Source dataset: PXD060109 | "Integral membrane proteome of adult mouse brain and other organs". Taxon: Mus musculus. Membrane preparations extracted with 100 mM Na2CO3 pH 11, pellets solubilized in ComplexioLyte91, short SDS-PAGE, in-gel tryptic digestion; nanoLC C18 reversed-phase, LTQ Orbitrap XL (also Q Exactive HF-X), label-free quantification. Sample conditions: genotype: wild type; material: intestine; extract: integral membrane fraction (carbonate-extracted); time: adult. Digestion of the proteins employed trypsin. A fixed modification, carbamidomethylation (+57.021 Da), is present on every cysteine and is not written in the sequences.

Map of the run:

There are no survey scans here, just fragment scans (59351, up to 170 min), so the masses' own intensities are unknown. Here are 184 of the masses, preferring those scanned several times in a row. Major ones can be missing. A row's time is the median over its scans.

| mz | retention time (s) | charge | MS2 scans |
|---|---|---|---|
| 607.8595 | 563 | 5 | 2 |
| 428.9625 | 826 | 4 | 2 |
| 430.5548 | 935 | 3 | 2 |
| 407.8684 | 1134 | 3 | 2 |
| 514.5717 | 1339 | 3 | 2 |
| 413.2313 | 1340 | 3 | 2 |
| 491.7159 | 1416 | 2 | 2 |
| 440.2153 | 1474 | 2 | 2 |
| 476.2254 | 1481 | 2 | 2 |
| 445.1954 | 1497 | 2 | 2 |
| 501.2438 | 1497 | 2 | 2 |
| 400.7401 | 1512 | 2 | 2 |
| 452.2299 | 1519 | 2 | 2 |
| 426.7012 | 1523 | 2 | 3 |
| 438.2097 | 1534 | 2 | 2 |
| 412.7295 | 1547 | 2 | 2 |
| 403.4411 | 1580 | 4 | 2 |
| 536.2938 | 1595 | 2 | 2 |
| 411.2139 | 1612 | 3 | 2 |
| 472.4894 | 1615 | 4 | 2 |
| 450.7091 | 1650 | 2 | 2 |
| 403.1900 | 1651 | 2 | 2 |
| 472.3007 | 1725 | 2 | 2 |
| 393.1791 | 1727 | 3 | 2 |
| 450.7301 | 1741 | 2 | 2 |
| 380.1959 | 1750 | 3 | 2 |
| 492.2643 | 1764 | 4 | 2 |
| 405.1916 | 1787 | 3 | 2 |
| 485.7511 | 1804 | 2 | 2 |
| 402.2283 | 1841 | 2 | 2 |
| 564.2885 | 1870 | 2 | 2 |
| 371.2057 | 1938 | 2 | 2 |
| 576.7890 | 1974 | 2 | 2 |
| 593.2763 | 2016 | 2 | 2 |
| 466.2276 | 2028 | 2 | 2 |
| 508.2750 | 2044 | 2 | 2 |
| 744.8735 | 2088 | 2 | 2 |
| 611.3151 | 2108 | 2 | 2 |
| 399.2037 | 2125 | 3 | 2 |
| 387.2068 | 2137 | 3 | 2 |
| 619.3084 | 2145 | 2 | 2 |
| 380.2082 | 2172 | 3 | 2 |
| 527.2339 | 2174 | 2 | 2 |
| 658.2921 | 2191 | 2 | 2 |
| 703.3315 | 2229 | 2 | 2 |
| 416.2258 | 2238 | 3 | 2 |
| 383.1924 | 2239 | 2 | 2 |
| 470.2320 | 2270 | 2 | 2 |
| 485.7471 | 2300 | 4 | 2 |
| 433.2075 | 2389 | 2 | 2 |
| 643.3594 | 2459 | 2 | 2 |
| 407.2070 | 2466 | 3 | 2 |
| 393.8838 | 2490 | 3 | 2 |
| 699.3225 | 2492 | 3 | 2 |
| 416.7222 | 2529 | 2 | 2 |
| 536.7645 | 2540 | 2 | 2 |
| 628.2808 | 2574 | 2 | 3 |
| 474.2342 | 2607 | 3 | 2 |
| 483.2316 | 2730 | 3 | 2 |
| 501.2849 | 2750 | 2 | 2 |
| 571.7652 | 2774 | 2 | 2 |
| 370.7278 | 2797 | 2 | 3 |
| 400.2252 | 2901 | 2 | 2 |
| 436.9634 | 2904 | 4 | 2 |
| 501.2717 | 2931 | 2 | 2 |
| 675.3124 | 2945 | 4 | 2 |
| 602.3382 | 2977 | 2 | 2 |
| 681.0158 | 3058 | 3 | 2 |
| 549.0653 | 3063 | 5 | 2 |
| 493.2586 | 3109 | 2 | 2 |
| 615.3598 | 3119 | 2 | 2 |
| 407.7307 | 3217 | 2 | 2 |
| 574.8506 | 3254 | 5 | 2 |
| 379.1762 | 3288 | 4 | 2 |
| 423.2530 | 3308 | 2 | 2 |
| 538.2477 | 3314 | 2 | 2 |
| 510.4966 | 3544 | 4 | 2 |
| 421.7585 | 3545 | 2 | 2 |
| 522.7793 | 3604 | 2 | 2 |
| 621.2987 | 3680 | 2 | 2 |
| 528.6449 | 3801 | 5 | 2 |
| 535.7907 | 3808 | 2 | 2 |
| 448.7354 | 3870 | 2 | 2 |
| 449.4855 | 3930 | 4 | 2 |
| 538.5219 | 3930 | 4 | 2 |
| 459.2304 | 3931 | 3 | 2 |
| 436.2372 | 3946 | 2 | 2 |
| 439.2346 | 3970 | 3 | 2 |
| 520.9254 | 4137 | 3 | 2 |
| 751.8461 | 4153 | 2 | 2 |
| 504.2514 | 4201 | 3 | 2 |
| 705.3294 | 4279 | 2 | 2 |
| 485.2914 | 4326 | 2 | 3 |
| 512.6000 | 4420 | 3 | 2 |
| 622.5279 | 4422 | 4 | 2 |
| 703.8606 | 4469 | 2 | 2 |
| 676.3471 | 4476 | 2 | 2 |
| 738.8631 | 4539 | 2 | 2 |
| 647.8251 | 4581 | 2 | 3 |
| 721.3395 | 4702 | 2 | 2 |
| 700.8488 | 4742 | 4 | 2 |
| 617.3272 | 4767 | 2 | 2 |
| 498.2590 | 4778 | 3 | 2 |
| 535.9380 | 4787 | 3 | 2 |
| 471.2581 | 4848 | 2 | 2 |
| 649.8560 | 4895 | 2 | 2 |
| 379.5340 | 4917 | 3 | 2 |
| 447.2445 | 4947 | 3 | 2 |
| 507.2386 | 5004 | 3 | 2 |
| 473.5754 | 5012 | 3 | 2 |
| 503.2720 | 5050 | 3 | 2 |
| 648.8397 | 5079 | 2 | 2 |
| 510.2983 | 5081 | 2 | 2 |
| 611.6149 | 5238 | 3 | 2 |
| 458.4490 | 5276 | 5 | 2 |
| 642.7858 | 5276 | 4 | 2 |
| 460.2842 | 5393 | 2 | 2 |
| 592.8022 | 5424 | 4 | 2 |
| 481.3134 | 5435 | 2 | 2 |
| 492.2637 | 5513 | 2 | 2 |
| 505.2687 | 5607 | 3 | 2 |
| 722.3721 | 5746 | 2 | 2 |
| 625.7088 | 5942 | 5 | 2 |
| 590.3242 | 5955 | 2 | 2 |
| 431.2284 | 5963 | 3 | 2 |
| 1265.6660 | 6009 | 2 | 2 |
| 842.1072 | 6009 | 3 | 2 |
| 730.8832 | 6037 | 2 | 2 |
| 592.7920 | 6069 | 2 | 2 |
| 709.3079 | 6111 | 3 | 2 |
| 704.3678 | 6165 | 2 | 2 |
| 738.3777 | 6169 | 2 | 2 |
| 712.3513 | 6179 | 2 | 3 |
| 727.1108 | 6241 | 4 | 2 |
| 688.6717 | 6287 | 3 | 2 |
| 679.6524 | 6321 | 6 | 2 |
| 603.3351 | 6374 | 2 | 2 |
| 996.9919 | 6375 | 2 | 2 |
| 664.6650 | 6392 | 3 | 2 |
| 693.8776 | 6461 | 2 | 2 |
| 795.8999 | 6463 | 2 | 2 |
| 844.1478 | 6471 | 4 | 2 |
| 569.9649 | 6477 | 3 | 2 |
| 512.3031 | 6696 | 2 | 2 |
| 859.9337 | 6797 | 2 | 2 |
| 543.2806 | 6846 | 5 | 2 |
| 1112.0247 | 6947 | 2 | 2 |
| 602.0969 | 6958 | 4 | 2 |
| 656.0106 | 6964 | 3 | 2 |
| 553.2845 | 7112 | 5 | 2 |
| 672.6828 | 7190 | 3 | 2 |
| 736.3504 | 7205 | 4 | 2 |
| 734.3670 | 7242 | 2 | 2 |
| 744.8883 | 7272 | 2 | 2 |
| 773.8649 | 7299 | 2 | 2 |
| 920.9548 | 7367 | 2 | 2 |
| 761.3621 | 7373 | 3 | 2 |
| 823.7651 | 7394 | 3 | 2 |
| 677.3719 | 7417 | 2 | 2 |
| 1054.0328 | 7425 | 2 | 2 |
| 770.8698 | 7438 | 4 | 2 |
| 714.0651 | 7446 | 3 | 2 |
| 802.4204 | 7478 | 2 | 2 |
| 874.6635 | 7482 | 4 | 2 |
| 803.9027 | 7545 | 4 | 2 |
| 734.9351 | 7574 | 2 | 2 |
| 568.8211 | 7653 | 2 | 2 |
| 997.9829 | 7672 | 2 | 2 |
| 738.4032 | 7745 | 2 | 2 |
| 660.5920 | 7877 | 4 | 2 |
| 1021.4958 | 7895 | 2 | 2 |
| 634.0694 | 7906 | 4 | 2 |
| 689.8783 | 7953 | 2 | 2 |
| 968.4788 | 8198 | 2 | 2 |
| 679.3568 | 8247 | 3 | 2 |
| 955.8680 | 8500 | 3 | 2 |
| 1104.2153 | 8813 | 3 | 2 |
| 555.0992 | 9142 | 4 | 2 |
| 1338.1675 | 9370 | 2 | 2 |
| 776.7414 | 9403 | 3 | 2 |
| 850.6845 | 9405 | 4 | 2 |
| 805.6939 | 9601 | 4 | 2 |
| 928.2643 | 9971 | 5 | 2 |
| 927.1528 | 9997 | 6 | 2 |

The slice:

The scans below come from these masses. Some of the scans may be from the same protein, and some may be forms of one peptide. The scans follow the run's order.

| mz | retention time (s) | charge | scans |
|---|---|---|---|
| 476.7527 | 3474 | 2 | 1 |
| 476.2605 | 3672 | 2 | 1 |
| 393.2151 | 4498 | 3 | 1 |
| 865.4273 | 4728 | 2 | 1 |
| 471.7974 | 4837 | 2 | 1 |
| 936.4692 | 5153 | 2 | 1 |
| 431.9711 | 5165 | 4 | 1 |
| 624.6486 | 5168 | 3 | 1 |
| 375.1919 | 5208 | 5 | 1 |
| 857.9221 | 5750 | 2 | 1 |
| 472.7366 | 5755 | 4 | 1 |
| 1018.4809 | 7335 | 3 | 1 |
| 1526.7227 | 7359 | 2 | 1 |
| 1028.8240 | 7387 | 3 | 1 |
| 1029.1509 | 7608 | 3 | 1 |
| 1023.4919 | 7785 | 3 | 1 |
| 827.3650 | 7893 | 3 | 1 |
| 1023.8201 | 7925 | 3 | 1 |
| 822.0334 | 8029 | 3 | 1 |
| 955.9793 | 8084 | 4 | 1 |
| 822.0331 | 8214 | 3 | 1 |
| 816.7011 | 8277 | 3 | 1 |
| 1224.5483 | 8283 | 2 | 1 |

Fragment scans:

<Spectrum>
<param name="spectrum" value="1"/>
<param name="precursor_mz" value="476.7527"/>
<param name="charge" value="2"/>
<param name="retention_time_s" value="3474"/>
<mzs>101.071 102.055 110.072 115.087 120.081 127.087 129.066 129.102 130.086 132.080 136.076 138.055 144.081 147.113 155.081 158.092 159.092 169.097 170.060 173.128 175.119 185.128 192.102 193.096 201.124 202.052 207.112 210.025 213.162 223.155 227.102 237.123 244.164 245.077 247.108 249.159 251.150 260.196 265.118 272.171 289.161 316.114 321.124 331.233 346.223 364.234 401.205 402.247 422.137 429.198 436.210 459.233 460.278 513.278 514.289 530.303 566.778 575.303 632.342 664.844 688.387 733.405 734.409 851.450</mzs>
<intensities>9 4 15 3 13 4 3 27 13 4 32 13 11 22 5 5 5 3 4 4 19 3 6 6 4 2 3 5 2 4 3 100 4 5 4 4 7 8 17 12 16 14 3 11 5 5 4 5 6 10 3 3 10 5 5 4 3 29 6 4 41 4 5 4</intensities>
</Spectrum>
Fragment matches:
  147.113 y_1
  260.196 y_2
  331.233 y_3
  460.278 y_4
  575.303 y_5
  688.387 y_6
  851.450 y_7
  265.118 b_2
  129.102 y_1-H2O
  130.086 y_1-NH3
  247.108 b_2-H2O
  237.123 a_2
  185.128 int AL
  245.077 int N[+0.9840]E
  316.114 int N[+0.9840]EA
  429.198 int IN[+0.9840]EA
  102.055 imm E
  136.076 imm Y
Best match: TYIN[+0.9840]EALK
ID confidence: 99%

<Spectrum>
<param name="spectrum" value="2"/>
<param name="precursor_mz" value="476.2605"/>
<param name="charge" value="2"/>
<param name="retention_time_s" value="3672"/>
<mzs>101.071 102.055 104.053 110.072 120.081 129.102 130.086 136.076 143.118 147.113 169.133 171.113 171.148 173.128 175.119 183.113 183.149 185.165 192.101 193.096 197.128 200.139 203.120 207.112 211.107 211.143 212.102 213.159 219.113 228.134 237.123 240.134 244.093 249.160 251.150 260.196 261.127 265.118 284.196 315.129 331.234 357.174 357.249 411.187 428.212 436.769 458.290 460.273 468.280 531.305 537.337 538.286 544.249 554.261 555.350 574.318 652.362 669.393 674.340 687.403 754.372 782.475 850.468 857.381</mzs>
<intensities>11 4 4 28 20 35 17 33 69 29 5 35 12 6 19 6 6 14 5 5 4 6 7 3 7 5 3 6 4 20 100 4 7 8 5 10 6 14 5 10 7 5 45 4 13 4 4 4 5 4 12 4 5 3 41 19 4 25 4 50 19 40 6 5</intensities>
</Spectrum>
Compared with scan 1, the neutral mass is about 0.98 Da lighter. Shared peaks include that scan's b_2, y_1, y_2, y_3 and y_4. Shifted by that mass: scan 1's y_5 to 574.318, y_6 to 687.403, y_7 to 850.468.
Fragment matches:
  147.113 y_1
  260.196 y_2
  331.234 y_3
  460.273 y_4
  574.318 y_5
  687.403 y_6
  850.468 y_7
  265.118 b_2
  129.102 y_1-H2O
  130.086 y_1-NH3
  669.393 y_6-H2O
  237.123 a_2
  315.129 int NEA
  357.174 int INE
  428.212 int INEA
  102.055 imm E
  136.076 imm Y
Best match: TYINEALK
ID confidence: 99%
Likely interfering peptide: AVLNPTPIK (2+, m/z 476.79): b_2 171.113, b_3 284.196, y_3 357.249, y_5 555.350, y_7 782.475

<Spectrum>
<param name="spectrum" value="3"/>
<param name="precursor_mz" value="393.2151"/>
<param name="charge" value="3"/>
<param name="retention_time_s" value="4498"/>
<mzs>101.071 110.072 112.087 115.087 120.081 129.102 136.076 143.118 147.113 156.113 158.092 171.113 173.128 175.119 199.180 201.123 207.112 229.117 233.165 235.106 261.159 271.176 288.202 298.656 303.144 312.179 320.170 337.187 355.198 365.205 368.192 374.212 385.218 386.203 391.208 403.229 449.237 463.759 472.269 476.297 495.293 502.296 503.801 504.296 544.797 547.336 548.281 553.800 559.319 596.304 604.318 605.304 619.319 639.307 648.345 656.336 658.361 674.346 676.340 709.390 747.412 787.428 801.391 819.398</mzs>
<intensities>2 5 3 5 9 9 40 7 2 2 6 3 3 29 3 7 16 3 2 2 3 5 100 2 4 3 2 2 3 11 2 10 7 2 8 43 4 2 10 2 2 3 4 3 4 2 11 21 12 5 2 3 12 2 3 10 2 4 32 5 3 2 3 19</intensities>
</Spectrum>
Fragment matches:
  175.119 y_1
  288.202 y_2
  403.229 y_3
  502.296 y_4
  559.319 y_5
  674.346 y_6
  787.428 y_7
  472.269 y_8^2
  553.800 y_9^2
  235.106 b_2
  391.208 b_3
  504.296 b_4
  619.319 b_5
  676.340 b_6
  158.092 y_1-NH3
  271.176 y_2-NH3
  385.218 y_3-H2O
  386.203 y_3-NH3
  656.336 y_6-H2O
  463.759 y_8-NH3^2
  544.797 y_9-H2O^2
  207.112 a_2
  476.297 a_4
  648.345 a_6
  201.123 int LD-CO
  229.117 int LD
  320.170 int YR
  548.281 int YRLD
  112.087 imm R-NH3
  136.076 imm Y
Best match: AYRLDGVDLR
ID confidence: 99%

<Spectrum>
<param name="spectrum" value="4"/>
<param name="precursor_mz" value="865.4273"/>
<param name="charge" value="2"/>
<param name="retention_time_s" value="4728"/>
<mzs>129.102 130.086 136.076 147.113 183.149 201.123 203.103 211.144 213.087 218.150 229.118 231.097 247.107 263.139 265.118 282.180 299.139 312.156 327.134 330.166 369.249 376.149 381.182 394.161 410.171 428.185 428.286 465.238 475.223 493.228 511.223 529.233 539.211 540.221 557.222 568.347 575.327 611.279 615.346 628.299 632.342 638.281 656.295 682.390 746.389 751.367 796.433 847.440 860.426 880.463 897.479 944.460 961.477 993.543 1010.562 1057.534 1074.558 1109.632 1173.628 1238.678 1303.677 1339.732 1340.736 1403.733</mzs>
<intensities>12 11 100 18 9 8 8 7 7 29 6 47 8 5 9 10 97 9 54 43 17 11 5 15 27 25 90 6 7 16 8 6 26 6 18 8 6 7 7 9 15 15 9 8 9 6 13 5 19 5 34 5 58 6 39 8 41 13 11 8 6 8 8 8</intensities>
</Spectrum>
Fragment matches:
  147.113 y_1
  218.150 y_2
  428.286 y_4
  575.327 y_5
  632.342 y_6
  746.389 y_7
  860.426 y_8
  961.477 y_9
  1074.558 y_10
  1173.628 y_11
  1403.733 y_13
  327.134 b_2
  428.185 b_3
  557.222 b_4
  656.295 b_5
  129.102 y_1-H2O
  130.086 y_1-NH3
  201.123 y_2-NH3
  568.347 y_6-CH4SO
  682.390 y_7-CH4SO
  796.433 y_8-CH4SO
  897.479 y_9-CH4SO
  944.460 y_9-NH3
  1010.562 y_10-CH4SO
  1057.534 y_10-NH3
  1109.632 y_11-CH4SO
  1238.678 y_12-CH4SO
  410.171 b_3-H2O
  539.211 b_4-H2O
  638.281 b_5-H2O
  751.367 b_6-H2O
  299.139 a_2
  529.233 a_4
  628.299 a_5
  183.149 int PL-CO
  203.103 int TE-CO
  211.144 int PL
  213.087 int TE-H2O
  229.118 int EV
  231.097 int TE
  247.107 int YT-H2O
  265.118 int YT
  282.180 int PLA
  312.156 int TEV-H2O
  330.166 int TEV
  376.149 int YTE-H2O
  394.161 int YTE
  493.228 int YTEV
  136.076 imm Y
Best match: YYTEVITNNGM[+15.9949]PLAK
ID confidence: 99%

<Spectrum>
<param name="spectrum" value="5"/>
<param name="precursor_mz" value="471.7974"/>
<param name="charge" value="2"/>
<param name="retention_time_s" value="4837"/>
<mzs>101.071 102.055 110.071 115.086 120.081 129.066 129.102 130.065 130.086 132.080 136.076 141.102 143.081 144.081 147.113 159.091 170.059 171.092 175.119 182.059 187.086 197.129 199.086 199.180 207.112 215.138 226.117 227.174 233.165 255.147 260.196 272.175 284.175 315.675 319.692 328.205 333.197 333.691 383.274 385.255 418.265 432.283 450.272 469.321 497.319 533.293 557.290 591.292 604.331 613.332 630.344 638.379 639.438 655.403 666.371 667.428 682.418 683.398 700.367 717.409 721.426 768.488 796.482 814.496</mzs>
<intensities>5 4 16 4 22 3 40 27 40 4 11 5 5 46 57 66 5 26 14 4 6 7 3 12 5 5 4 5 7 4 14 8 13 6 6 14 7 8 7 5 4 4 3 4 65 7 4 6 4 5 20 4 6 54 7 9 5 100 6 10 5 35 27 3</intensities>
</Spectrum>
Fragment matches:
  147.113 y_1
  260.196 y_2
  383.274 b_3
  497.319 b_4
  683.398 b_5
  796.482 b_6
  129.102 y_1-H2O
  130.086 y_1-NH3
  666.371 b_5-NH3
  333.197 b_5-H2O^2
  333.691 b_5-NH3^2
  469.321 a_4
  655.403 a_5
  768.488 a_6
  199.180 int LL-CO
  227.174 int LL
  159.091 imm W
Best match: RLLNWIK
ID confidence: 45%
Alternative assignments: RILNWLK, probability 45%
These differ only by I and L, which have the same mass.

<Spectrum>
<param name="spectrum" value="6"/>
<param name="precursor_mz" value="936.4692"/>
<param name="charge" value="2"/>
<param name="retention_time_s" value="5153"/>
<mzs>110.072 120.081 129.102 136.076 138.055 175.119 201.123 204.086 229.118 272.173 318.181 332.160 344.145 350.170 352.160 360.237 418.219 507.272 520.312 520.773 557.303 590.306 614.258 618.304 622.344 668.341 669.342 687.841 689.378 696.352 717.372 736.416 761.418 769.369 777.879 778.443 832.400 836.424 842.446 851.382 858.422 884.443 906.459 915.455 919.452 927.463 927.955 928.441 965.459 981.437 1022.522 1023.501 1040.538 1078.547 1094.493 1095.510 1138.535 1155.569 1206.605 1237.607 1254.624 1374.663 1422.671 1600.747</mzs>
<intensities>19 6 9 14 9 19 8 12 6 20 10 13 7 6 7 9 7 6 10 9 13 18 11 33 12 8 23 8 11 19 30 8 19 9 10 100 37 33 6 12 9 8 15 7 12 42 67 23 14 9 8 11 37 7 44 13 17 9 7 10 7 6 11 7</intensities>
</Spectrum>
Fragment matches:
  175.119 y_1
  272.173 y_2
  778.443 y_6
  1040.538 y_8
  520.773 y_8^2
  1155.569 y_9
  1254.624 y_10
  696.352 y_11^2
  777.879 y_12^2
  318.181 b_3
  618.304 b_5
  717.372 b_6
  832.400 b_7
  1094.493 b_9
  761.418 y_6-NH3
  1022.522 y_8-H2O
  1138.535 y_9-NH3
  1237.607 y_10-NH3
  1374.663 y_11-NH3
  687.841 y_11-NH3^2
  769.369 y_12-NH3^2
  590.306 a_5
  689.378 a_6
  927.463 precursor-H2O^2
  927.955 precursor-NH3^2
  352.160 int HVD
  110.072 imm H
  120.081 imm F
  136.076 imm Y
Best match: FGLYHVDFDHVNRPR
ID confidence: 99%

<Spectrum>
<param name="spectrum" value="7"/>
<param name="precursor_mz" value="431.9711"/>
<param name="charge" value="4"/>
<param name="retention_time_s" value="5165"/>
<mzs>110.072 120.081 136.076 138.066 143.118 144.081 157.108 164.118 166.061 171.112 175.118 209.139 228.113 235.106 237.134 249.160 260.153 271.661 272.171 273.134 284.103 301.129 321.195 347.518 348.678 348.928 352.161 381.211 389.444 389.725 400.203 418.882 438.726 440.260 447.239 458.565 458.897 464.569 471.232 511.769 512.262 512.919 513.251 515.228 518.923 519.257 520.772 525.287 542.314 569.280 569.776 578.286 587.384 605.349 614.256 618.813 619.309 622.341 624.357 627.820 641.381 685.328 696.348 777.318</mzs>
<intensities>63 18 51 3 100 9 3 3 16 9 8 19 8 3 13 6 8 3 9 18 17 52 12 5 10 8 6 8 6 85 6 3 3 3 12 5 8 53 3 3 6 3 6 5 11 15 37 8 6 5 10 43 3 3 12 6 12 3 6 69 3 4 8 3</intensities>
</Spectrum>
Relative to scan 6, this peptide measures about 147.07 Da lighter. Shared peaks include that scan's y_1, y_2, y_8^2 and y_11^2. Moved by the same mass: that scan's b_3 to 171.112 (b_2 here), b_5 to 471.232 (b_4 here), b_7 to 685.328 (b_6 here).
Fragment matches:
  175.118 y_1
  272.171 y_2
  542.314 y_4
  271.661 y_4^2
  641.381 y_5
  321.195 y_5^2
  389.725 y_6^2
  260.153 y_6^3
  447.239 y_7^2
  520.772 y_8^2
  347.518 y_8^3
  578.286 y_9^2
  627.820 y_10^2
  418.882 y_10^3
  696.348 y_11^2
  464.569 y_11^3
  348.678 y_11^4
  518.923 y_12^3
  389.444 y_12^4
  171.112 b_2
  471.232 b_4
  685.328 b_6
  157.108 y_1-H2O
  525.287 y_4-NH3
  624.357 y_5-NH3
  381.211 y_6-NH3^2
  438.726 y_7-NH3^2
  511.769 y_8-H2O^2
  512.262 y_8-NH3^2
  569.280 y_9-H2O^2
  569.776 y_9-NH3^2
  618.813 y_10-H2O^2
  619.309 y_10-NH3^2
  143.118 a_2
  209.139 int HV-CO
  237.134 int HV
  273.134 int YH-CO
  301.129 int YH
  352.161 int HVD
  110.072 imm H
  120.081 imm F
  136.076 imm Y
  348.928 y_11^4 13C
  519.257 y_12^3 13C
Best match: GLYHVDFDHVNRPR
ID confidence: 99%

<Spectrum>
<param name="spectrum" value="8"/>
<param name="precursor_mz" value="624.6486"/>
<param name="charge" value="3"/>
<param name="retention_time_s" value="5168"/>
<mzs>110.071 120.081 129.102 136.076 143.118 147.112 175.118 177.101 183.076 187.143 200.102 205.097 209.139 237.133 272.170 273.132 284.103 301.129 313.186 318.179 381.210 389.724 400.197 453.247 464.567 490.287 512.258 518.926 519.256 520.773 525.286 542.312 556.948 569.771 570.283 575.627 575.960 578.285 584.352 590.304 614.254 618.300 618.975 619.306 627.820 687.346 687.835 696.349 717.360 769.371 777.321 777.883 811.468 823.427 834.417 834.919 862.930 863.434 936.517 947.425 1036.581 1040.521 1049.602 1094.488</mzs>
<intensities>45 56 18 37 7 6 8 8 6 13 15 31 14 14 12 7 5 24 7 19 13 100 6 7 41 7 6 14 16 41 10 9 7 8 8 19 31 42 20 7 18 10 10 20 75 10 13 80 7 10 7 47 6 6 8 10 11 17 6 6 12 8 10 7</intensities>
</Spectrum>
Same neutral mass as scan 6, at another charge and at about the same time. Recurring here: that scan's b_6, b_9, y_1, y_2, y_8, y_8^2, y_11^2 and y_12^2.
Fragment matches:
  175.118 y_1
  272.170 y_2
  542.312 y_4
  389.724 y_6^2
  1040.521 y_8
  520.773 y_8^2
  578.285 y_9^2
  627.820 y_10^2
  696.349 y_11^2
  777.883 y_12^2
  834.417 y_13^2
  862.930 y_14^2
  575.627 y_14^3
  205.097 b_2
  318.179 b_3
  618.300 b_5
  717.360 b_6
  1094.488 b_9
  525.286 y_4-NH3
  381.210 y_6-NH3^2
  512.258 y_8-NH3^2
  569.771 y_9-NH3^2
  619.306 y_10-NH3^2
  687.346 y_11-H2O^2
  687.835 y_11-NH3^2
  769.371 y_12-NH3^2
  177.101 a_2
  590.304 a_5
  618.975 precursor-NH3^3
  209.139 int HV-CO
  237.133 int HV
  273.132 int YH-CO
  301.129 int YH
  400.197 int YHV
  110.071 imm H
  120.081 imm F
  136.076 imm Y
  575.960 y_14^3 13C
  834.919 y_13^2 13C
  863.434 y_14^2 13C
Best match: FGLYHVDFDHVNRPR
ID confidence: 99%

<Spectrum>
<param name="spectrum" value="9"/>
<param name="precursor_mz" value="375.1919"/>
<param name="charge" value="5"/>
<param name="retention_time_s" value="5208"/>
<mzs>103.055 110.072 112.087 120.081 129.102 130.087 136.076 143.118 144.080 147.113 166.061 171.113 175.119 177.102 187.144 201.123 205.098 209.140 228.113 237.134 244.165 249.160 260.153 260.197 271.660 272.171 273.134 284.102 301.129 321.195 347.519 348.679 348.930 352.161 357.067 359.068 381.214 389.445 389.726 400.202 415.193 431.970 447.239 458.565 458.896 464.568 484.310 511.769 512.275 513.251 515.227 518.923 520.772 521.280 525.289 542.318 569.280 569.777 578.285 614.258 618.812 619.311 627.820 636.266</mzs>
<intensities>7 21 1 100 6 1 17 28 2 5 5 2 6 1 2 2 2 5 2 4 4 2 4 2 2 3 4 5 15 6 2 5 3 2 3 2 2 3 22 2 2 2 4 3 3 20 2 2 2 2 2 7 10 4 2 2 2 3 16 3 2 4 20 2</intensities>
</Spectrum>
Same neutral mass as scan 6, in a different charge state. The peaks in common include scan 6's y_1, y_2 and y_8^2.
Fragment matches:
  175.119 y_1
  272.171 y_2
  542.318 y_4
  271.660 y_4^2
  321.195 y_5^2
  389.726 y_6^2
  260.153 y_6^3
  447.239 y_7^2
  520.772 y_8^2
  347.519 y_8^3
  578.285 y_9^2
  627.820 y_10^2
  464.568 y_11^3
  518.923 y_12^3
  205.098 b_2
  525.289 y_4-NH3
  381.214 y_6-NH3^2
  511.769 y_8-H2O^2
  569.280 y_9-H2O^2
  569.777 y_9-NH3^2
  618.812 y_10-H2O^2
  619.311 y_10-NH3^2
  177.102 a_2
  143.118 int GL-CO
  171.113 int GL
  209.140 int HV-CO
  237.134 int HV
  273.134 int YH-CO
  301.129 int YH
  352.161 int HVD
  515.227 int YHVD
  110.072 imm H
  112.087 imm R-NH3
  120.081 imm F
  136.076 imm Y
  512.275 y_8-H2O^2 13C
Best match: FGLYHVDFDHVNRPR
ID confidence: 99%

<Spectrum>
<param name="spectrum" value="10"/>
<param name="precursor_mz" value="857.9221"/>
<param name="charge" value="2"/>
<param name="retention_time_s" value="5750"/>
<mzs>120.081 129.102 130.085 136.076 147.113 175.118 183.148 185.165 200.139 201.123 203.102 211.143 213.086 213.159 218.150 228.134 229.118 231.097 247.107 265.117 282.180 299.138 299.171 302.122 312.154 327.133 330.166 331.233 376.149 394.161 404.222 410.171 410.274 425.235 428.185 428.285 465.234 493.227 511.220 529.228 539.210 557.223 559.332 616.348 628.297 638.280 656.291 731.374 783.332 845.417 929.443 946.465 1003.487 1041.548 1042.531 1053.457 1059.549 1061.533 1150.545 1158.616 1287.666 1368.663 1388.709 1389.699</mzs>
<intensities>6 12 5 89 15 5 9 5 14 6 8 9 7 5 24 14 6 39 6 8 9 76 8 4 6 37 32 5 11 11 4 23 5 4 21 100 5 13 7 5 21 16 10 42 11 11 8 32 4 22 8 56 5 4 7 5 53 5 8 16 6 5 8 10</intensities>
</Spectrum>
Against scan 4, the neutral mass is about 15.01 Da lighter. The peaks in common include scan 4's b_2, b_3, b_4, b_5, y_1, y_2 and y_4. Moved by the same mass: scan 4's y_7 to 731.374, y_8 to 845.417, y_9 to 946.465, y_10 to 1059.549, y_11 to 1158.616.
Fragment matches:
  147.113 y_1
  218.150 y_2
  331.233 y_3
  428.285 y_4
  616.348 y_6
  731.374 y_7
  845.417 y_8
  946.465 y_9
  1059.549 y_10
  1158.616 y_11
  1287.666 y_12
  1388.709 y_13
  327.133 b_2
  428.185 b_3
  557.223 b_4
  656.291 b_5
  129.102 y_1-H2O
  130.085 y_1-NH3
  200.139 y_2-H2O
  201.123 y_2-NH3
  410.274 y_4-H2O
  929.443 y_9-NH3
  1041.548 y_10-H2O
  1042.531 y_10-NH3
  410.171 b_3-H2O
  539.210 b_4-H2O
  638.280 b_5-H2O
  299.138 a_2
  529.228 a_4
  628.297 a_5
  183.148 int PL-CO
  185.165 int VI-CO
  203.102 int TE-CO
  211.143 int PL
  213.086 int TE-H2O
  213.159 int VI
  229.118 int EV
  231.097 int TE
  247.107 int YT-H2O
  265.117 int YT
  282.180 int PLA
  312.154 int TEV-H2O
  330.166 int TEV
  376.149 int YTE-H2O
  394.161 int YTE
  493.227 int YTEV
  136.076 imm Y
Best match: YYTEVITNN[+0.9840]GMPLAK
ID confidence: 99%

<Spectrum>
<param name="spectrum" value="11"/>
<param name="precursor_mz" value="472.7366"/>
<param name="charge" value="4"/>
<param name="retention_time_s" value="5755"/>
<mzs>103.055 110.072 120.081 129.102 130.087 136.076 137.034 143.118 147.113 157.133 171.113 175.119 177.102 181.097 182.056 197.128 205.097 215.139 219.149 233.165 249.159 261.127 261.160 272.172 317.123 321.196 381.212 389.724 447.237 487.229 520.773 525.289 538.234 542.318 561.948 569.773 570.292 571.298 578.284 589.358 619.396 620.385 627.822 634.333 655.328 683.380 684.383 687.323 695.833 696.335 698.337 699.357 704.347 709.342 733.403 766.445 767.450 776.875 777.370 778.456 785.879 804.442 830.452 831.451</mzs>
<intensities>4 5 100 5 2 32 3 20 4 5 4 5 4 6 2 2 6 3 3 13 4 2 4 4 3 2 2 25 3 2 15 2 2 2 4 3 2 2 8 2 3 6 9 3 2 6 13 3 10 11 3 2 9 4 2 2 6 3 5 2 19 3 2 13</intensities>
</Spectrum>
Against scan 8, this peptide measures about 15.99 Da heavier. Recurring here: that scan's b_2, y_1, y_2, y_4, y_6^2, y_8^2, y_9^2 and y_10^2. Moved by the same mass, divided by the ion's charge: scan 8's y_11^2 to 704.347, y_12^2 to 785.879.
Fragment matches:
  175.119 y_1
  272.172 y_2
  542.318 y_4
  321.196 y_5^2
  389.724 y_6^2
  447.237 y_7^2
  520.773 y_8^2
  578.284 y_9^2
  627.822 y_10^2
  704.347 y_11^2
  785.879 y_12^2
  561.948 y_13^3
  205.097 b_2
  525.289 y_4-NH3
  381.212 y_6-NH3^2
  569.773 y_9-NH3^2
  695.833 y_11-NH3^2
  776.875 y_12-H2O^2
  777.370 y_12-NH3^2
  177.102 a_2
  143.118 int GL-CO
  171.113 int GL
  317.123 int YH[+15.9949]
  487.229 int GLYH[+15.9949]
  110.072 imm H
  120.081 imm F
  136.076 imm Y
  696.335 y_11-NH3^2 13C
Best match: FGLYH[+15.9949]VDFDHVNRPR
ID confidence: 90%

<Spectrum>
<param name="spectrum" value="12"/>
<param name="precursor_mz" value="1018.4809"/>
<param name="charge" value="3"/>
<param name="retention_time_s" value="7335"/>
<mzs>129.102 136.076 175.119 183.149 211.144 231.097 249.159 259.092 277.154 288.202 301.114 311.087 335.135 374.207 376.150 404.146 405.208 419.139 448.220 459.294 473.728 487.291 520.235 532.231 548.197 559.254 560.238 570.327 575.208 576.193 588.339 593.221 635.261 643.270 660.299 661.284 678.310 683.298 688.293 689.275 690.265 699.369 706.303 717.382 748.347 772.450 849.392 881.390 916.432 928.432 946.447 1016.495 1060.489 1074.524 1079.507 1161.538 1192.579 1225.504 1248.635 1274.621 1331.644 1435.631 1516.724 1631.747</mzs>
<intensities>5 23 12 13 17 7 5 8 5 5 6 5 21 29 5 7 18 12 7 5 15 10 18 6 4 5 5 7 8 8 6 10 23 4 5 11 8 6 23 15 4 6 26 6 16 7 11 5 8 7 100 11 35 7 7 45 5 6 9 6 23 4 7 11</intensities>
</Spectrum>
Fragment matches:
  175.119 y_1
  405.208 y_3
  520.235 y_4
  635.261 y_5
  748.347 y_6
  849.392 y_7
  946.447 y_8
  473.728 y_8^2
  1060.489 y_9
  1161.538 y_10
  1274.621 y_11
  1331.644 y_12
  1516.724 y_14
  1631.747 y_15
  259.092 b_2
  593.221 b_5
  706.303 b_6
  916.432 b_8
  1079.507 b_9
  1192.579 b_10
  928.432 y_8-H2O
  404.146 b_3-H2O
  575.208 b_5-H2O
  576.193 b_5-NH3
  688.293 b_6-H2O
  689.275 b_6-NH3
  231.097 a_2
  678.310 a_6
  183.149 int IP-CO
  211.144 int IP
  249.159 int IY-CO
  277.154 int IY
  301.114 int N[+0.9840]GQ
  335.135 int YGN
  374.207 int PIY
  448.220 int YGNI
  487.291 int IPIY
  588.339 int PIYIT
  717.382 int PIYITE
  136.076 imm Y
Best match: EEYGNIPIYITEN[+0.9840]GQGLTNPTLDDTER
ID confidence: 95%

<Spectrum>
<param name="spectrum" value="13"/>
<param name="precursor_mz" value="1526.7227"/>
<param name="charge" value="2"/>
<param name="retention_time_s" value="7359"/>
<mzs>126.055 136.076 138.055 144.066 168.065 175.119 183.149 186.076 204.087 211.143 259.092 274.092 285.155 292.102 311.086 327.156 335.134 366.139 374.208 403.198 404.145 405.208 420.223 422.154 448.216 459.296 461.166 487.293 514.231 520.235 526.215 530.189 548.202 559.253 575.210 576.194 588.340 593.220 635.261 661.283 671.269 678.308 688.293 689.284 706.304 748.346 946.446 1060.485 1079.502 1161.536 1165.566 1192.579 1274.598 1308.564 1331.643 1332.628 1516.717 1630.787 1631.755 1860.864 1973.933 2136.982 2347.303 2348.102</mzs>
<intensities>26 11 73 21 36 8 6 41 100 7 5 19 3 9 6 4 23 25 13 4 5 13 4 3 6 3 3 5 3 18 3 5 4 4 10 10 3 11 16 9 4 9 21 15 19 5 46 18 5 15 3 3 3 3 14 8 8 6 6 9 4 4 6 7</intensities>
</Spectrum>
Against scan 12, this peptide measures about 0.99 Da lighter. Shared peaks include that scan's y_4, y_5, y_6, y_8, y_9, y_10, y_12 and y_14.
Fragment matches:
  175.119 y_1
  405.208 y_3
  520.235 y_4
  635.261 y_5
  748.346 y_6
  946.446 y_8
  1060.485 y_9
  1161.536 y_10
  1331.643 y_12
  1516.717 y_14
  1860.864 y_17
  1973.933 y_18
  2136.982 y_19
  259.092 b_2
  422.154 b_3
  593.220 b_5
  706.304 b_6
  1079.502 b_9
  1192.579 b_10
  1165.566 y_21-NH3^2
  404.145 b_3-H2O
  461.166 b_4-H2O
  575.210 b_5-H2O
  576.194 b_5-NH3
  688.293 b_6-H2O
  689.284 b_6-NH3
  678.308 a_6
  285.155 int GNI
  335.134 int YGN
  374.208 int PIY
  448.216 int YGNI
  487.293 int IPIY
  588.340 int PIYIT
  136.076 imm Y
Best match: EEYGNIPIYITENGQGLTNPTLDDTER
ID confidence: 99%

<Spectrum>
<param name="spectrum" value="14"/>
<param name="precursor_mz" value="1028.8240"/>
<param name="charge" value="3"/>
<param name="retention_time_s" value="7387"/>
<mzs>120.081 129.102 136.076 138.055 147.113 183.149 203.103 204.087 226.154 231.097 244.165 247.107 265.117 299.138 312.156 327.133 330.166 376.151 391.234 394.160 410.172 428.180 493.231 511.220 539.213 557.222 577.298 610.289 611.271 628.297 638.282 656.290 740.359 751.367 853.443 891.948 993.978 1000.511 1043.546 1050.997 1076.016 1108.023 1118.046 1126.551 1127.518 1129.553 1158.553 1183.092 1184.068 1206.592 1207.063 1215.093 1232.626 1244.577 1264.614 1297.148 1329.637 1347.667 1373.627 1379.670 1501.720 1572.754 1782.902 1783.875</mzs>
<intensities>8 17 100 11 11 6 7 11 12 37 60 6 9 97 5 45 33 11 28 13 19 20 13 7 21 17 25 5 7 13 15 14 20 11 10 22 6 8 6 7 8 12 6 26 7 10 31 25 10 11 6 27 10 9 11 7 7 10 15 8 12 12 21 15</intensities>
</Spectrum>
Against scan 4, this peptide measures about 1354.61 Da heavier. The peaks in common include scan 4's b_2, b_3, b_4, b_5 and y_1. Shifted by that mass: that scan's y_2 to 1572.754 (y_13 here), y_4 to 1782.902 (y_15 here).
Fragment matches:
  147.113 y_1
  244.165 y_2
  391.234 y_3
  577.298 y_5
  740.359 y_6
  853.443 y_7
  1000.511 y_8
  1129.553 y_9
  1244.577 y_10
  1373.627 y_11
  1501.720 y_12
  751.367 y_12^2
  1572.754 y_13
  1782.902 y_15
  891.948 y_15^2
  993.978 y_17^2
  1050.997 y_18^2
  1108.023 y_19^2
  1158.553 y_20^2
  1215.093 y_21^2
  1264.614 y_22^2
  1379.670 y_24^2
  327.133 b_2
  428.180 b_3
  557.222 b_4
  656.290 b_5
  129.102 y_1-H2O
  226.154 y_2-H2O
  1076.016 y_19-CH4SO^2
  1126.551 y_20-CH4SO^2
  1183.092 y_21-CH4SO^2
  1232.626 y_22-CH4SO^2
  1347.667 y_24-CH4SO^2
  410.172 b_3-H2O
  539.213 b_4-H2O
  638.282 b_5-H2O
  299.138 a_2
  628.297 a_5
  203.103 int TE-CO
  231.097 int TE
  247.107 int YT-H2O
  265.117 int YT
  312.156 int TEV-H2O
  330.166 int TEV
  376.151 int YTE-H2O
  394.160 int YTE
  493.231 int YTEV
  120.081 imm F
  136.076 imm Y
Best match: YYTEVITNNGM[+15.9949]PLAKEDEFLYGEFPK
ID confidence: 99%

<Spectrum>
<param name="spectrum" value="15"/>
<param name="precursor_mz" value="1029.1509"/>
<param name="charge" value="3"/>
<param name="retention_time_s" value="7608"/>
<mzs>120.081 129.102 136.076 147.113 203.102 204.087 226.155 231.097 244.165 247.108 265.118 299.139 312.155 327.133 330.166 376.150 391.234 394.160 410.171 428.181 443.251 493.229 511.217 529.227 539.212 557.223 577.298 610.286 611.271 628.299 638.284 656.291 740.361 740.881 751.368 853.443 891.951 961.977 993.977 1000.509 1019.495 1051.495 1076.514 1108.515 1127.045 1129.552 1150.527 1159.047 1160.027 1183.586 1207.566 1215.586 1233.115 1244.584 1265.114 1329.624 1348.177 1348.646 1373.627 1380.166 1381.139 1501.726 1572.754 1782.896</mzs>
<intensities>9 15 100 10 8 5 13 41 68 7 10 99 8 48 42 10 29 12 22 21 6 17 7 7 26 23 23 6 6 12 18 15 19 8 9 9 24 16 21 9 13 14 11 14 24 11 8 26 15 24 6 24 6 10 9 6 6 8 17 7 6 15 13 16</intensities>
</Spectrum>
Relative to scan 14, this peptide measures about 0.98 Da heavier. The peaks in common include scan 14's y_10, y_11, y_12, y_12^2, y_13, y_15, y_15^2 and y_17^2. Shifted by that mass, divided by the ion's charge: scan 14's y_18^2 to 1051.495, y_19^2 to 1108.515, y_20^2 to 1159.047, y_21^2 to 1215.586, y_22^2 to 1265.114.
Fragment matches:
  147.113 y_1
  244.165 y_2
  391.234 y_3
  577.298 y_5
  740.361 y_6
  853.443 y_7
  1000.509 y_8
  1129.552 y_9
  1244.584 y_10
  1373.627 y_11
  1501.726 y_12
  751.368 y_12^2
  1572.754 y_13
  1782.896 y_15
  891.951 y_15^2
  993.977 y_17^2
  1051.495 y_18^2
  1108.515 y_19^2
  1159.047 y_20^2
  1215.586 y_21^2
  1265.114 y_22^2
  1329.624 y_23^2
  1380.166 y_24^2
  327.133 b_2
  428.181 b_3
  557.223 b_4
  656.291 b_5
  129.102 y_1-H2O
  226.155 y_2-H2O
  961.977 y_17-CH4SO^2
  1019.495 y_18-CH4SO^2
  1076.514 y_19-CH4SO^2
  1127.045 y_20-CH4SO^2
  1150.527 y_20-NH3^2
  1183.586 y_21-CH4SO^2
  1233.115 y_22-CH4SO^2
  410.171 b_3-H2O
  539.212 b_4-H2O
  638.284 b_5-H2O
  299.139 a_2
  529.227 a_4
  628.299 a_5
  203.102 int TE-CO
  231.097 int TE
  247.108 int YT-H2O
  265.118 int YT
  312.155 int TEV-H2O
  330.166 int TEV
  376.150 int YTE-H2O
  394.160 int YTE
  443.251 int TEVI
  493.229 int YTEV
  120.081 imm F
  136.076 imm Y
Best match: YYTEVITNN[+0.9840]GM[+15.9949]PLAKEDEFLYGEFPK
ID confidence: 98%

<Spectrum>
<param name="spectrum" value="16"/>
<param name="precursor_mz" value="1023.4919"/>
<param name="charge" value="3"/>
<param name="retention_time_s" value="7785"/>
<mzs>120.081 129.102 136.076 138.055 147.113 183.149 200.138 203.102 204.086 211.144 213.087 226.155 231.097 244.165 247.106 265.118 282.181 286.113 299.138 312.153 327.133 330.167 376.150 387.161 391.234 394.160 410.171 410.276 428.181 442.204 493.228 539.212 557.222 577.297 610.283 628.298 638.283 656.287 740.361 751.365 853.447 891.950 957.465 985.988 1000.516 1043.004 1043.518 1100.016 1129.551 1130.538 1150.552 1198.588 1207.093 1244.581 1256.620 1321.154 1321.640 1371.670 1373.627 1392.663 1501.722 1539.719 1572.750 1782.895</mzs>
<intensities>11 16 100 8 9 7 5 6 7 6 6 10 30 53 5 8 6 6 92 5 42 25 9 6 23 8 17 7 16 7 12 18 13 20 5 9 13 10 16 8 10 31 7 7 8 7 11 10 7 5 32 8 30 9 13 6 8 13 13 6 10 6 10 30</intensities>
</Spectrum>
Relative to scan 14, the neutral mass is about 16.00 Da lighter. Recurring here: that scan's y_9, y_10, y_11, y_12, y_12^2, y_13, y_15 and y_15^2. Moved by the same mass, divided by the ion's charge: that scan's y_17^2 to 985.988, y_18^2 to 1043.004, y_19^2 to 1100.016, y_20^2 to 1150.552, y_21^2 to 1207.093.
Fragment matches:
  147.113 y_1
  244.165 y_2
  391.234 y_3
  577.297 y_5
  740.361 y_6
  853.447 y_7
  1000.516 y_8
  1129.551 y_9
  1244.581 y_10
  1373.627 y_11
  1501.722 y_12
  751.365 y_12^2
  1572.750 y_13
  1782.895 y_15
  891.950 y_15^2
  957.465 y_16^2
  985.988 y_17^2
  1043.004 y_18^2
  1100.016 y_19^2
  1150.552 y_20^2
  1207.093 y_21^2
  1256.620 y_22^2
  1321.154 y_23^2
  1371.670 y_24^2
  327.133 b_2
  428.181 b_3
  557.222 b_4
  656.287 b_5
  129.102 y_1-H2O
  226.155 y_2-H2O
  1198.588 y_21-NH3^2
  410.171 b_3-H2O
  539.212 b_4-H2O
  638.283 b_5-H2O
  299.138 a_2
  628.298 a_5
  183.149 int PL-CO
  200.138 int AK
  203.102 int TE-CO
  211.144 int PL
  213.087 int TE-H2O
  231.097 int TE
  247.106 int YT-H2O
  265.118 int YT
  282.181 int PLA
  286.113 int NNG
  312.153 int TEV-H2O
  330.167 int TEV
  376.150 int YTE-H2O
  387.161 int TNNG
  394.160 int YTE
  410.276 int PLAK
  493.228 int YTEV
  120.081 imm F
  136.076 imm Y
Best match: YYTEVITNNGMPLAKEDEFLYGEFPK
ID confidence: 99%

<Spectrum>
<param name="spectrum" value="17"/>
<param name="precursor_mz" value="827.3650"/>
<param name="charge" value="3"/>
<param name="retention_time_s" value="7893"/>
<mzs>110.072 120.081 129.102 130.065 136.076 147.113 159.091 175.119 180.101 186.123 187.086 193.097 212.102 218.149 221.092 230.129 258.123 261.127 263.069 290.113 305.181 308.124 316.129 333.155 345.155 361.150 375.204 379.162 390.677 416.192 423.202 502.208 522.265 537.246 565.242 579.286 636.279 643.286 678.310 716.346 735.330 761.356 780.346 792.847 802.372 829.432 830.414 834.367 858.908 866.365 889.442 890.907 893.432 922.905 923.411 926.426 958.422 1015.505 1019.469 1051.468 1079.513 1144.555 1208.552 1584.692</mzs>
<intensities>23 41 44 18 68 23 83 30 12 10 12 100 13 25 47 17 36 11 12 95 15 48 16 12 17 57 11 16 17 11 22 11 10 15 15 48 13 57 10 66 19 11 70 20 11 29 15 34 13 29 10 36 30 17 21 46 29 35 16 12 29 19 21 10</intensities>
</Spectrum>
Fragment matches:
  175.119 y_1
  423.202 y_3
  212.102 y_3^2
  643.286 y_5
  780.346 y_6
  390.677 y_6^2
  893.432 y_7
  1079.513 y_8
  1208.552 y_9
  678.310 y_10^2
  735.330 y_11^2
  1584.692 y_12
  792.847 y_12^2
  866.365 y_13^2
  922.905 y_14^2
  958.422 y_15^2
  1051.468 y_16^2
  221.092 b_2
  308.124 b_3
  379.162 b_4
  565.242 b_5
  636.279 b_6
  522.265 y_4-CH4SO
  579.286 y_5-CH4SO
  716.346 y_6-CH4SO
  829.432 y_7-CH4SO
  1015.505 y_8-CH4SO
  1144.555 y_9-CH4SO
  834.367 y_13-CH4SO^2
  890.907 y_14-CH4SO^2
  926.426 y_15-CH4SO^2
  1019.469 y_16-CH4SO^2
  290.113 b_3-H2O
  361.150 b_4-H2O
  193.097 a_2
  537.246 a_5
  230.129 int AW-CO
  258.123 int AW
  261.127 int LM[+15.9949]
  263.069 int M[+15.9949]D
  316.129 int EW
  345.155 int SAW
  416.192 int SAWA
  110.072 imm H
  120.081 imm F
  136.076 imm Y
  159.091 imm W
  923.411 y_14^2 13C
Best match: GYSAWALM[+15.9949]DNFEWLHGYTM[+15.9949]R
ID confidence: 99%

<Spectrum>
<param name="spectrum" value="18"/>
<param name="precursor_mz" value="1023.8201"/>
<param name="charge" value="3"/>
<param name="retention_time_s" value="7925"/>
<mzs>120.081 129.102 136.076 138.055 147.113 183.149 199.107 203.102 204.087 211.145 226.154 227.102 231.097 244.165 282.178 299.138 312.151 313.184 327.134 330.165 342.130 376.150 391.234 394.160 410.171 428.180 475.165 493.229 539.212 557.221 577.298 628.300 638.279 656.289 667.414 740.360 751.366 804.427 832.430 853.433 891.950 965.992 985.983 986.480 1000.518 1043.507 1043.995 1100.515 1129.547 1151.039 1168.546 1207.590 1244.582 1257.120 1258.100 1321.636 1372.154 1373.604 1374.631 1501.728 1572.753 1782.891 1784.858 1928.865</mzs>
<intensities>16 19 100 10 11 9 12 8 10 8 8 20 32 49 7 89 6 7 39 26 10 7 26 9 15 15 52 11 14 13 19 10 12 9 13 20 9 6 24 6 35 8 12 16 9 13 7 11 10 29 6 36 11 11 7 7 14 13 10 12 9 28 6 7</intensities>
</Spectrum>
Compared with scan 16, the neutral mass is about 0.98 Da heavier. The peaks in common include scan 16's y_9, y_10, y_12, y_12^2, y_13, y_15, y_15^2 and y_17^2. Shifted by that mass, divided by the ion's charge: that scan's y_18^2 to 1043.507, y_19^2 to 1100.515, y_20^2 to 1151.039, y_21^2 to 1207.590, y_22^2 to 1257.120.
Fragment matches:
  147.113 y_1
  244.165 y_2
  391.234 y_3
  577.298 y_5
  740.360 y_6
  853.433 y_7
  1000.518 y_8
  1129.547 y_9
  1244.582 y_10
  1501.728 y_12
  751.366 y_12^2
  1572.753 y_13
  1782.891 y_15
  891.950 y_15^2
  985.983 y_17^2
  1043.507 y_18^2
  1100.515 y_19^2
  1151.039 y_20^2
  1207.590 y_21^2
  1257.120 y_22^2
  1321.636 y_23^2
  1372.154 y_24^2
  327.134 b_2
  428.180 b_3
  557.221 b_4
  656.289 b_5
  129.102 y_1-H2O
  226.154 y_2-H2O
  410.171 b_3-H2O
  539.212 b_4-H2O
  638.279 b_5-H2O
  299.138 a_2
  628.300 a_5
  183.149 int PL-CO
  203.102 int TE-CO
  211.145 int PL
  231.097 int TE
  330.165 int TEV
  376.150 int YTE-H2O
  394.160 int YTE
  493.229 int YTEV
  120.081 imm F
  136.076 imm Y
  986.480 y_17^2 13C
Best match: YYTEVITNN[+0.9840]GMPLAKEDEFLYGEFPK
ID confidence: 90%

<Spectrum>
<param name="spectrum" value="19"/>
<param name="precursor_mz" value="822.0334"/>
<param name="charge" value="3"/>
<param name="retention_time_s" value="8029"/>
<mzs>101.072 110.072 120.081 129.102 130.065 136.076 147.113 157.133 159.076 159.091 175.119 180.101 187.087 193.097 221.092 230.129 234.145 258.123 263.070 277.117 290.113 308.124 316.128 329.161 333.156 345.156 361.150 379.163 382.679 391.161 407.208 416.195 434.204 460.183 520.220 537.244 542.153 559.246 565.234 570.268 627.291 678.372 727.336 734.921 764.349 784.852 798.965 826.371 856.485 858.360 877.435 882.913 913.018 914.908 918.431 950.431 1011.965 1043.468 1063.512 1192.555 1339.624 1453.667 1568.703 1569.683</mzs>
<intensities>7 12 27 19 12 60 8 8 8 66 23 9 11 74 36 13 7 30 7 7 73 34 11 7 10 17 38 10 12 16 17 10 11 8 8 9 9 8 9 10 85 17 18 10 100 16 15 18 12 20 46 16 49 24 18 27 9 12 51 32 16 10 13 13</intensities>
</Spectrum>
Against scan 17, this peptide measures about 15.99 Da lighter. The peaks in common include that scan's b_2, b_3, b_4, b_5 and y_1. Moved by the same mass, divided by the ion's charge: that scan's y_3 to 407.208, y_5 to 627.291, y_6 to 764.349, y_6^2 to 382.679, y_7 to 877.435.
Fragment matches:
  175.119 y_1
  407.208 y_3
  570.268 y_4
  627.291 y_5
  764.349 y_6
  382.679 y_6^2
  877.435 y_7
  1063.512 y_8
  1192.555 y_9
  1339.624 y_10
  1453.667 y_11
  727.336 y_11^2
  1568.703 y_12
  784.852 y_12^2
  858.360 y_13^2
  914.908 y_14^2
  950.431 y_15^2
  1043.468 y_16^2
  221.092 b_2
  308.124 b_3
  379.163 b_4
  565.234 b_5
  826.371 y_13-CH4SO^2
  882.913 y_14-CH4SO^2
  918.431 y_15-CH4SO^2
  290.113 b_3-H2O
  361.150 b_4-H2O
  193.097 a_2
  537.244 a_5
  159.076 int SA
  230.129 int AW-CO
  258.123 int AW
  263.070 int M[+15.9949]D
  277.117 int FE
  316.128 int EW
  329.161 int AWA
  345.156 int SAW
  391.161 int NFE
  416.195 int SAWA
  110.072 imm H
  120.081 imm F
  136.076 imm Y
  159.091 imm W
Best match: GYSAWALM[+15.9949]DNFEWLHGYTMR
ID confidence: 99%

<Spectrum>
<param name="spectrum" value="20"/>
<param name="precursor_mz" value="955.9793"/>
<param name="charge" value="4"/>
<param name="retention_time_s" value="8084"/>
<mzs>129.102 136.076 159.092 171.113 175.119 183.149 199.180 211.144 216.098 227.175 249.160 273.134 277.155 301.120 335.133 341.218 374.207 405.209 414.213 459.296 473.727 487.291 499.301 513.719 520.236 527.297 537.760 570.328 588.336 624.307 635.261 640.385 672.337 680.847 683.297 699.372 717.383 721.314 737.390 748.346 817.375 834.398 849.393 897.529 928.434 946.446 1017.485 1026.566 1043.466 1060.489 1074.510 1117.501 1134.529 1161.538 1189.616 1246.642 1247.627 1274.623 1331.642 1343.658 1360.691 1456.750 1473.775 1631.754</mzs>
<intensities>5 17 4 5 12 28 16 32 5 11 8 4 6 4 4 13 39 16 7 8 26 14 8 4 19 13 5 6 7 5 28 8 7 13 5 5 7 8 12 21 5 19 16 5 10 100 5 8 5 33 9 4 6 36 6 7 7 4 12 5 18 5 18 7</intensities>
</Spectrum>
Compared with scan 12, this peptide measures about 767.47 Da heavier. Recurring here: that scan's y_7, y_8, y_8^2, y_9, y_10, y_11, y_12 and y_15. Shifted by that mass: scan 12's b_2 to 1026.566 (b_8 here), b_5 to 1360.691 (b_11 here), b_6 to 1473.775 (b_12 here).
Fragment matches:
  175.119 y_1
  405.209 y_3
  520.236 y_4
  635.261 y_5
  748.346 y_6
  849.393 y_7
  946.446 y_8
  473.727 y_8^2
  1060.489 y_9
  1161.538 y_10
  1274.623 y_11
  1331.642 y_12
  1631.754 y_15
  227.175 b_2
  341.218 b_3
  527.297 b_4
  640.385 b_5
  1026.566 b_8
  1189.616 b_9
  1246.642 b_10
  1360.691 b_11
  680.847 b_11^2
  1473.775 b_12
  737.390 b_12^2
  928.434 y_8-H2O
  1043.466 y_9-NH3
  1343.658 b_11-NH3
  672.337 b_11-NH3^2
  1456.750 b_12-NH3
  199.180 a_2
  499.301 a_4
  171.113 int GL
  183.149 int IP-CO
  211.144 int IP
  216.098 int TN
  249.160 int IY-CO
  277.155 int IY
  335.133 int YGN
  374.207 int PIY
  414.213 int LNW
  487.291 int IPIY
  588.336 int PIYIT
  717.383 int PIYITE
  136.076 imm Y
  159.092 imm W
Best match: LLNWIKEEYGNIPIYITEN[+0.9840]GQGLTNPTLDDTER
ID confidence: 85%

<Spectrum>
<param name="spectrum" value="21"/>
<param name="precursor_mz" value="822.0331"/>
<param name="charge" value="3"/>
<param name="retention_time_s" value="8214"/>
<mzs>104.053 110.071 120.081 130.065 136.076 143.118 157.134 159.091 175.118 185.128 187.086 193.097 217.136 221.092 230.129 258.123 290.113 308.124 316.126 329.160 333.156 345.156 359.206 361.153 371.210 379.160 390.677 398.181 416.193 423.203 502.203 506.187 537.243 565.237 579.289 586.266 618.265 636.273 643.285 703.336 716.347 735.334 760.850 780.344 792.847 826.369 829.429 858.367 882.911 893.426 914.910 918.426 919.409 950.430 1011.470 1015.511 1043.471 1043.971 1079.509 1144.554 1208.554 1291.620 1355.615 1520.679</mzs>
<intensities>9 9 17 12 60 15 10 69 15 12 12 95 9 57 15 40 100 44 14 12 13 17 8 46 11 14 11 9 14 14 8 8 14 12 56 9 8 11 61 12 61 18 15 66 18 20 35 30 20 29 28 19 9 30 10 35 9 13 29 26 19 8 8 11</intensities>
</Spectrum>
Same precursor as scan 19, but 3 min later. A modification may sit on another residue here, which would move the fragments between the two sites. The peaks in common include scan 19's b_3, b_4, b_5, y_1, y_13^2, y_14^2, y_15^2 and y_16^2.
Fragment matches:
  175.118 y_1
  423.203 y_3
  586.266 y_4
  643.285 y_5
  780.344 y_6
  390.677 y_6^2
  893.426 y_7
  1079.509 y_8
  1208.554 y_9
  1355.615 y_10
  735.334 y_11^2
  792.847 y_12^2
  858.367 y_13^2
  914.910 y_14^2
  950.430 y_15^2
  1043.471 y_16^2
  221.092 b_2
  308.124 b_3
  379.160 b_4
  565.237 b_5
  636.273 b_6
  359.206 y_3-CH4SO
  579.289 y_5-CH4SO
  716.347 y_6-CH4SO
  829.429 y_7-CH4SO
  1015.511 y_8-CH4SO
  1144.554 y_9-CH4SO
  1291.620 y_10-CH4SO
  703.336 y_11-CH4SO^2
  760.850 y_12-CH4SO^2
  826.369 y_13-CH4SO^2
  882.911 y_14-CH4SO^2
  918.426 y_15-CH4SO^2
  1011.470 y_16-CH4SO^2
  290.113 b_3-H2O
  361.153 b_4-H2O
  618.265 b_6-H2O
  193.097 a_2
  537.243 a_5
  157.134 int AL-CO
  185.128 int AL
  230.129 int AW-CO
  258.123 int AW
  329.160 int AWA
  345.156 int SAW
  371.210 int WAL
  416.193 int SAWA
  506.187 int DNFE
  104.053 imm M
  110.071 imm H
  120.081 imm F
  136.076 imm Y
  159.091 imm W
  1043.971 y_16^2 13C
Best match: GYSAWALMDNFEWLHGYTM[+15.9949]R
ID confidence: 99%

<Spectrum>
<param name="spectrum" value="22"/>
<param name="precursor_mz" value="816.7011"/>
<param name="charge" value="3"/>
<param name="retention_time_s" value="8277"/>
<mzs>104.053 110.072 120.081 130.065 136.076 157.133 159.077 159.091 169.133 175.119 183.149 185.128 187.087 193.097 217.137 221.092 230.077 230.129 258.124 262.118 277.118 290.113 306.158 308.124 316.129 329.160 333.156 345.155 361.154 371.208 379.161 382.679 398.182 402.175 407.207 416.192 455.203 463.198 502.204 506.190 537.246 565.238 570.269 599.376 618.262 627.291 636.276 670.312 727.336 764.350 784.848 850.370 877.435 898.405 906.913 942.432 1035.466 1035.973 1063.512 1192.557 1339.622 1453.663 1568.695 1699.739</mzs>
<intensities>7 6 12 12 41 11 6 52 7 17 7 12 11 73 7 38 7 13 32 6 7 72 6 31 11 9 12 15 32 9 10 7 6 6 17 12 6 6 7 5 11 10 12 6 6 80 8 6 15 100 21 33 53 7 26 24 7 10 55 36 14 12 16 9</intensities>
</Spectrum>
Relative to scan 21, the neutral mass is about 16.00 Da lighter. Recurring here: that scan's b_2, b_3, b_4, b_5, b_6 and y_1. Shifted by that mass, divided by the ion's charge: scan 21's y_3 to 407.207, y_4 to 570.269, y_5 to 627.291, y_6 to 764.350, y_6^2 to 382.679.
Fragment matches:
  175.119 y_1
  306.158 y_2
  407.207 y_3
  570.269 y_4
  627.291 y_5
  764.350 y_6
  382.679 y_6^2
  877.435 y_7
  1063.512 y_8
  1192.557 y_9
  1339.622 y_10
  670.312 y_10^2
  1453.663 y_11
  727.336 y_11^2
  1568.695 y_12
  784.848 y_12^2
  1699.739 y_13
  850.370 y_13^2
  906.913 y_14^2
  942.432 y_15^2
  1035.466 y_16^2
  221.092 b_2
  308.124 b_3
  379.161 b_4
  565.238 b_5
  636.276 b_6
  898.405 y_14-NH3^2
  290.113 b_3-H2O
  361.154 b_4-H2O
  618.262 b_6-H2O
  193.097 a_2
  537.246 a_5
  157.133 int AL-CO
  159.077 int SA
  185.128 int AL
  230.077 int DN
  230.129 int AW-CO
  258.124 int AW
  262.118 int NF
  277.118 int FE
  316.129 int EW
  329.160 int AWA
  345.155 int SAW
  371.208 int WAL
  416.192 int SAWA
  463.198 int FEW
  506.190 int DNFE
  104.053 imm M
  110.072 imm H
  120.081 imm F
  136.076 imm Y
  159.091 imm W
  1035.973 y_16^2 13C
Best match: GYSAWALMDNFEWLHGYTMR
ID confidence: 99%

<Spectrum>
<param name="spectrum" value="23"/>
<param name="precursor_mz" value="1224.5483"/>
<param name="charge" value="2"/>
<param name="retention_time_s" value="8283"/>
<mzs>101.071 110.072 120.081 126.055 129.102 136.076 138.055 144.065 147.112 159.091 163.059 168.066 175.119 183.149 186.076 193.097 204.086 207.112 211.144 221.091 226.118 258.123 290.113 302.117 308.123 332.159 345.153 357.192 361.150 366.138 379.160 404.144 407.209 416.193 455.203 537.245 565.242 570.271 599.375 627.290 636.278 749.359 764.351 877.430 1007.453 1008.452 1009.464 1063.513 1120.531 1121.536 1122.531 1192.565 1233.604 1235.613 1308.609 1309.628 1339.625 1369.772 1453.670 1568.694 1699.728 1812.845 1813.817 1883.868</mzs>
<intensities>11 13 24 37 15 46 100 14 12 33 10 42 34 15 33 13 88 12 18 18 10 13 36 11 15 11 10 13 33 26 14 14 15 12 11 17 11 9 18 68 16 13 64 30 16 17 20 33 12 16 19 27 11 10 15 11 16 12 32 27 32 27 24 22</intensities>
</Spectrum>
The same neutral mass as scan 22, in a different charge state and at about the same time. Recurring here: scan 22's y_6, y_7, y_8, y_9, y_10, y_11, y_12 and y_13.
Fragment matches:
  175.119 y_1
  407.209 y_3
  570.271 y_4
  627.290 y_5
  764.351 y_6
  877.430 y_7
  1063.513 y_8
  1192.565 y_9
  1339.625 y_10
  1453.670 y_11
  1568.694 y_12
  1699.728 y_13
  1812.845 y_14
  1883.868 y_15
  221.091 b_2
  308.123 b_3
  379.160 b_4
  565.242 b_5
  636.278 b_6
  749.359 b_7
  290.113 b_3-H2O
  361.150 b_4-H2O
  193.097 a_2
  537.245 a_5
  258.123 int AW
  345.153 int SAW
  416.193 int SAWA
  110.072 imm H
  120.081 imm F
  136.076 imm Y
  159.091 imm W
Best match: GYSAWALMDNFEWLHGYTMR
ID confidence: 99%

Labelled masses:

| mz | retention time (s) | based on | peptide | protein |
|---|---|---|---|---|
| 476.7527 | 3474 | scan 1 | TYIN[+0.9840]EALK | Lct |
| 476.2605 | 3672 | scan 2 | TYINEALK | Lct |
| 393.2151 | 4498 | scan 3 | AYRLDGVDLR | Lct |
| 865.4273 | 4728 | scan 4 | YYTEVITNNGM[+15.9949]PLAK | Lct |
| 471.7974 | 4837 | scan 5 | RLLNWIK (I or L uncertain) | Lct |
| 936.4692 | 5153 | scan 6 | FGLYHVDFDHVNRPR | Lct |
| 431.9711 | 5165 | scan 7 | GLYHVDFDHVNRPR | Lct |
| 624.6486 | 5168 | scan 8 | FGLYHVDFDHVNRPR | Lct |
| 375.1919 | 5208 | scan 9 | FGLYHVDFDHVNRPR | Lct |
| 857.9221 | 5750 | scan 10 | YYTEVITNN[+0.9840]GMPLAK | Lct |
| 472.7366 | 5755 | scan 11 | FGLYH[+15.9949]VDFDHVNRPR | Lct |
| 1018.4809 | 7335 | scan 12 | EEYGNIPIYITEN[+0.9840]GQGLTNPTLDDTER | Lct |
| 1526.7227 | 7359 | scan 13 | EEYGNIPIYITENGQGLTNPTLDDTER | Lct |
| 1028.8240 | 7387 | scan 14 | YYTEVITNNGM[+15.9949]PLAKEDEFLYGEFPK | Lct |
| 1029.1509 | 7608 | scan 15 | YYTEVITNN[+0.9840]GM[+15.9949]PLAKEDEFLYGEFPK | Lct |
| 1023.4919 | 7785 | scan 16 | YYTEVITNNGMPLAKEDEFLYGEFPK | Lct |
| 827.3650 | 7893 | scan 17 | GYSAWALM[+15.9949]DNFEWLHGYTM[+15.9949]R | Lct |
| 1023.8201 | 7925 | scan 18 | YYTEVITNN[+0.9840]GMPLAKEDEFLYGEFPK | Lct |
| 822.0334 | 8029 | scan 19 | GYSAWALM[+15.9949]DNFEWLHGYTMR | Lct |
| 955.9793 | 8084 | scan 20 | LLNWIKEEYGNIPIYITEN[+0.9840]GQGLTNPTLDDTER | Lct |
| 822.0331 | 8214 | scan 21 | GYSAWALMDNFEWLHGYTM[+15.9949]R | Lct |
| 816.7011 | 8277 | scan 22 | GYSAWALMDNFEWLHGYTMR | Lct |
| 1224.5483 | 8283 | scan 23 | GYSAWALMDNFEWLHGYTMR | Lct |

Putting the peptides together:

- Scans 1, 2, 3, 4, 5, 6, 7, 8, 9, 10, 11, 12, 13, 14, 15, 16, 17, 18, 19, 20, 21, 22 and 23: 10 peptides of Lactase/phlorizin hydrolase (Lct, F8VPT3). These scans cover residues 1259-1292, 1298-1350 and 1358-1383 of its 1931 residues.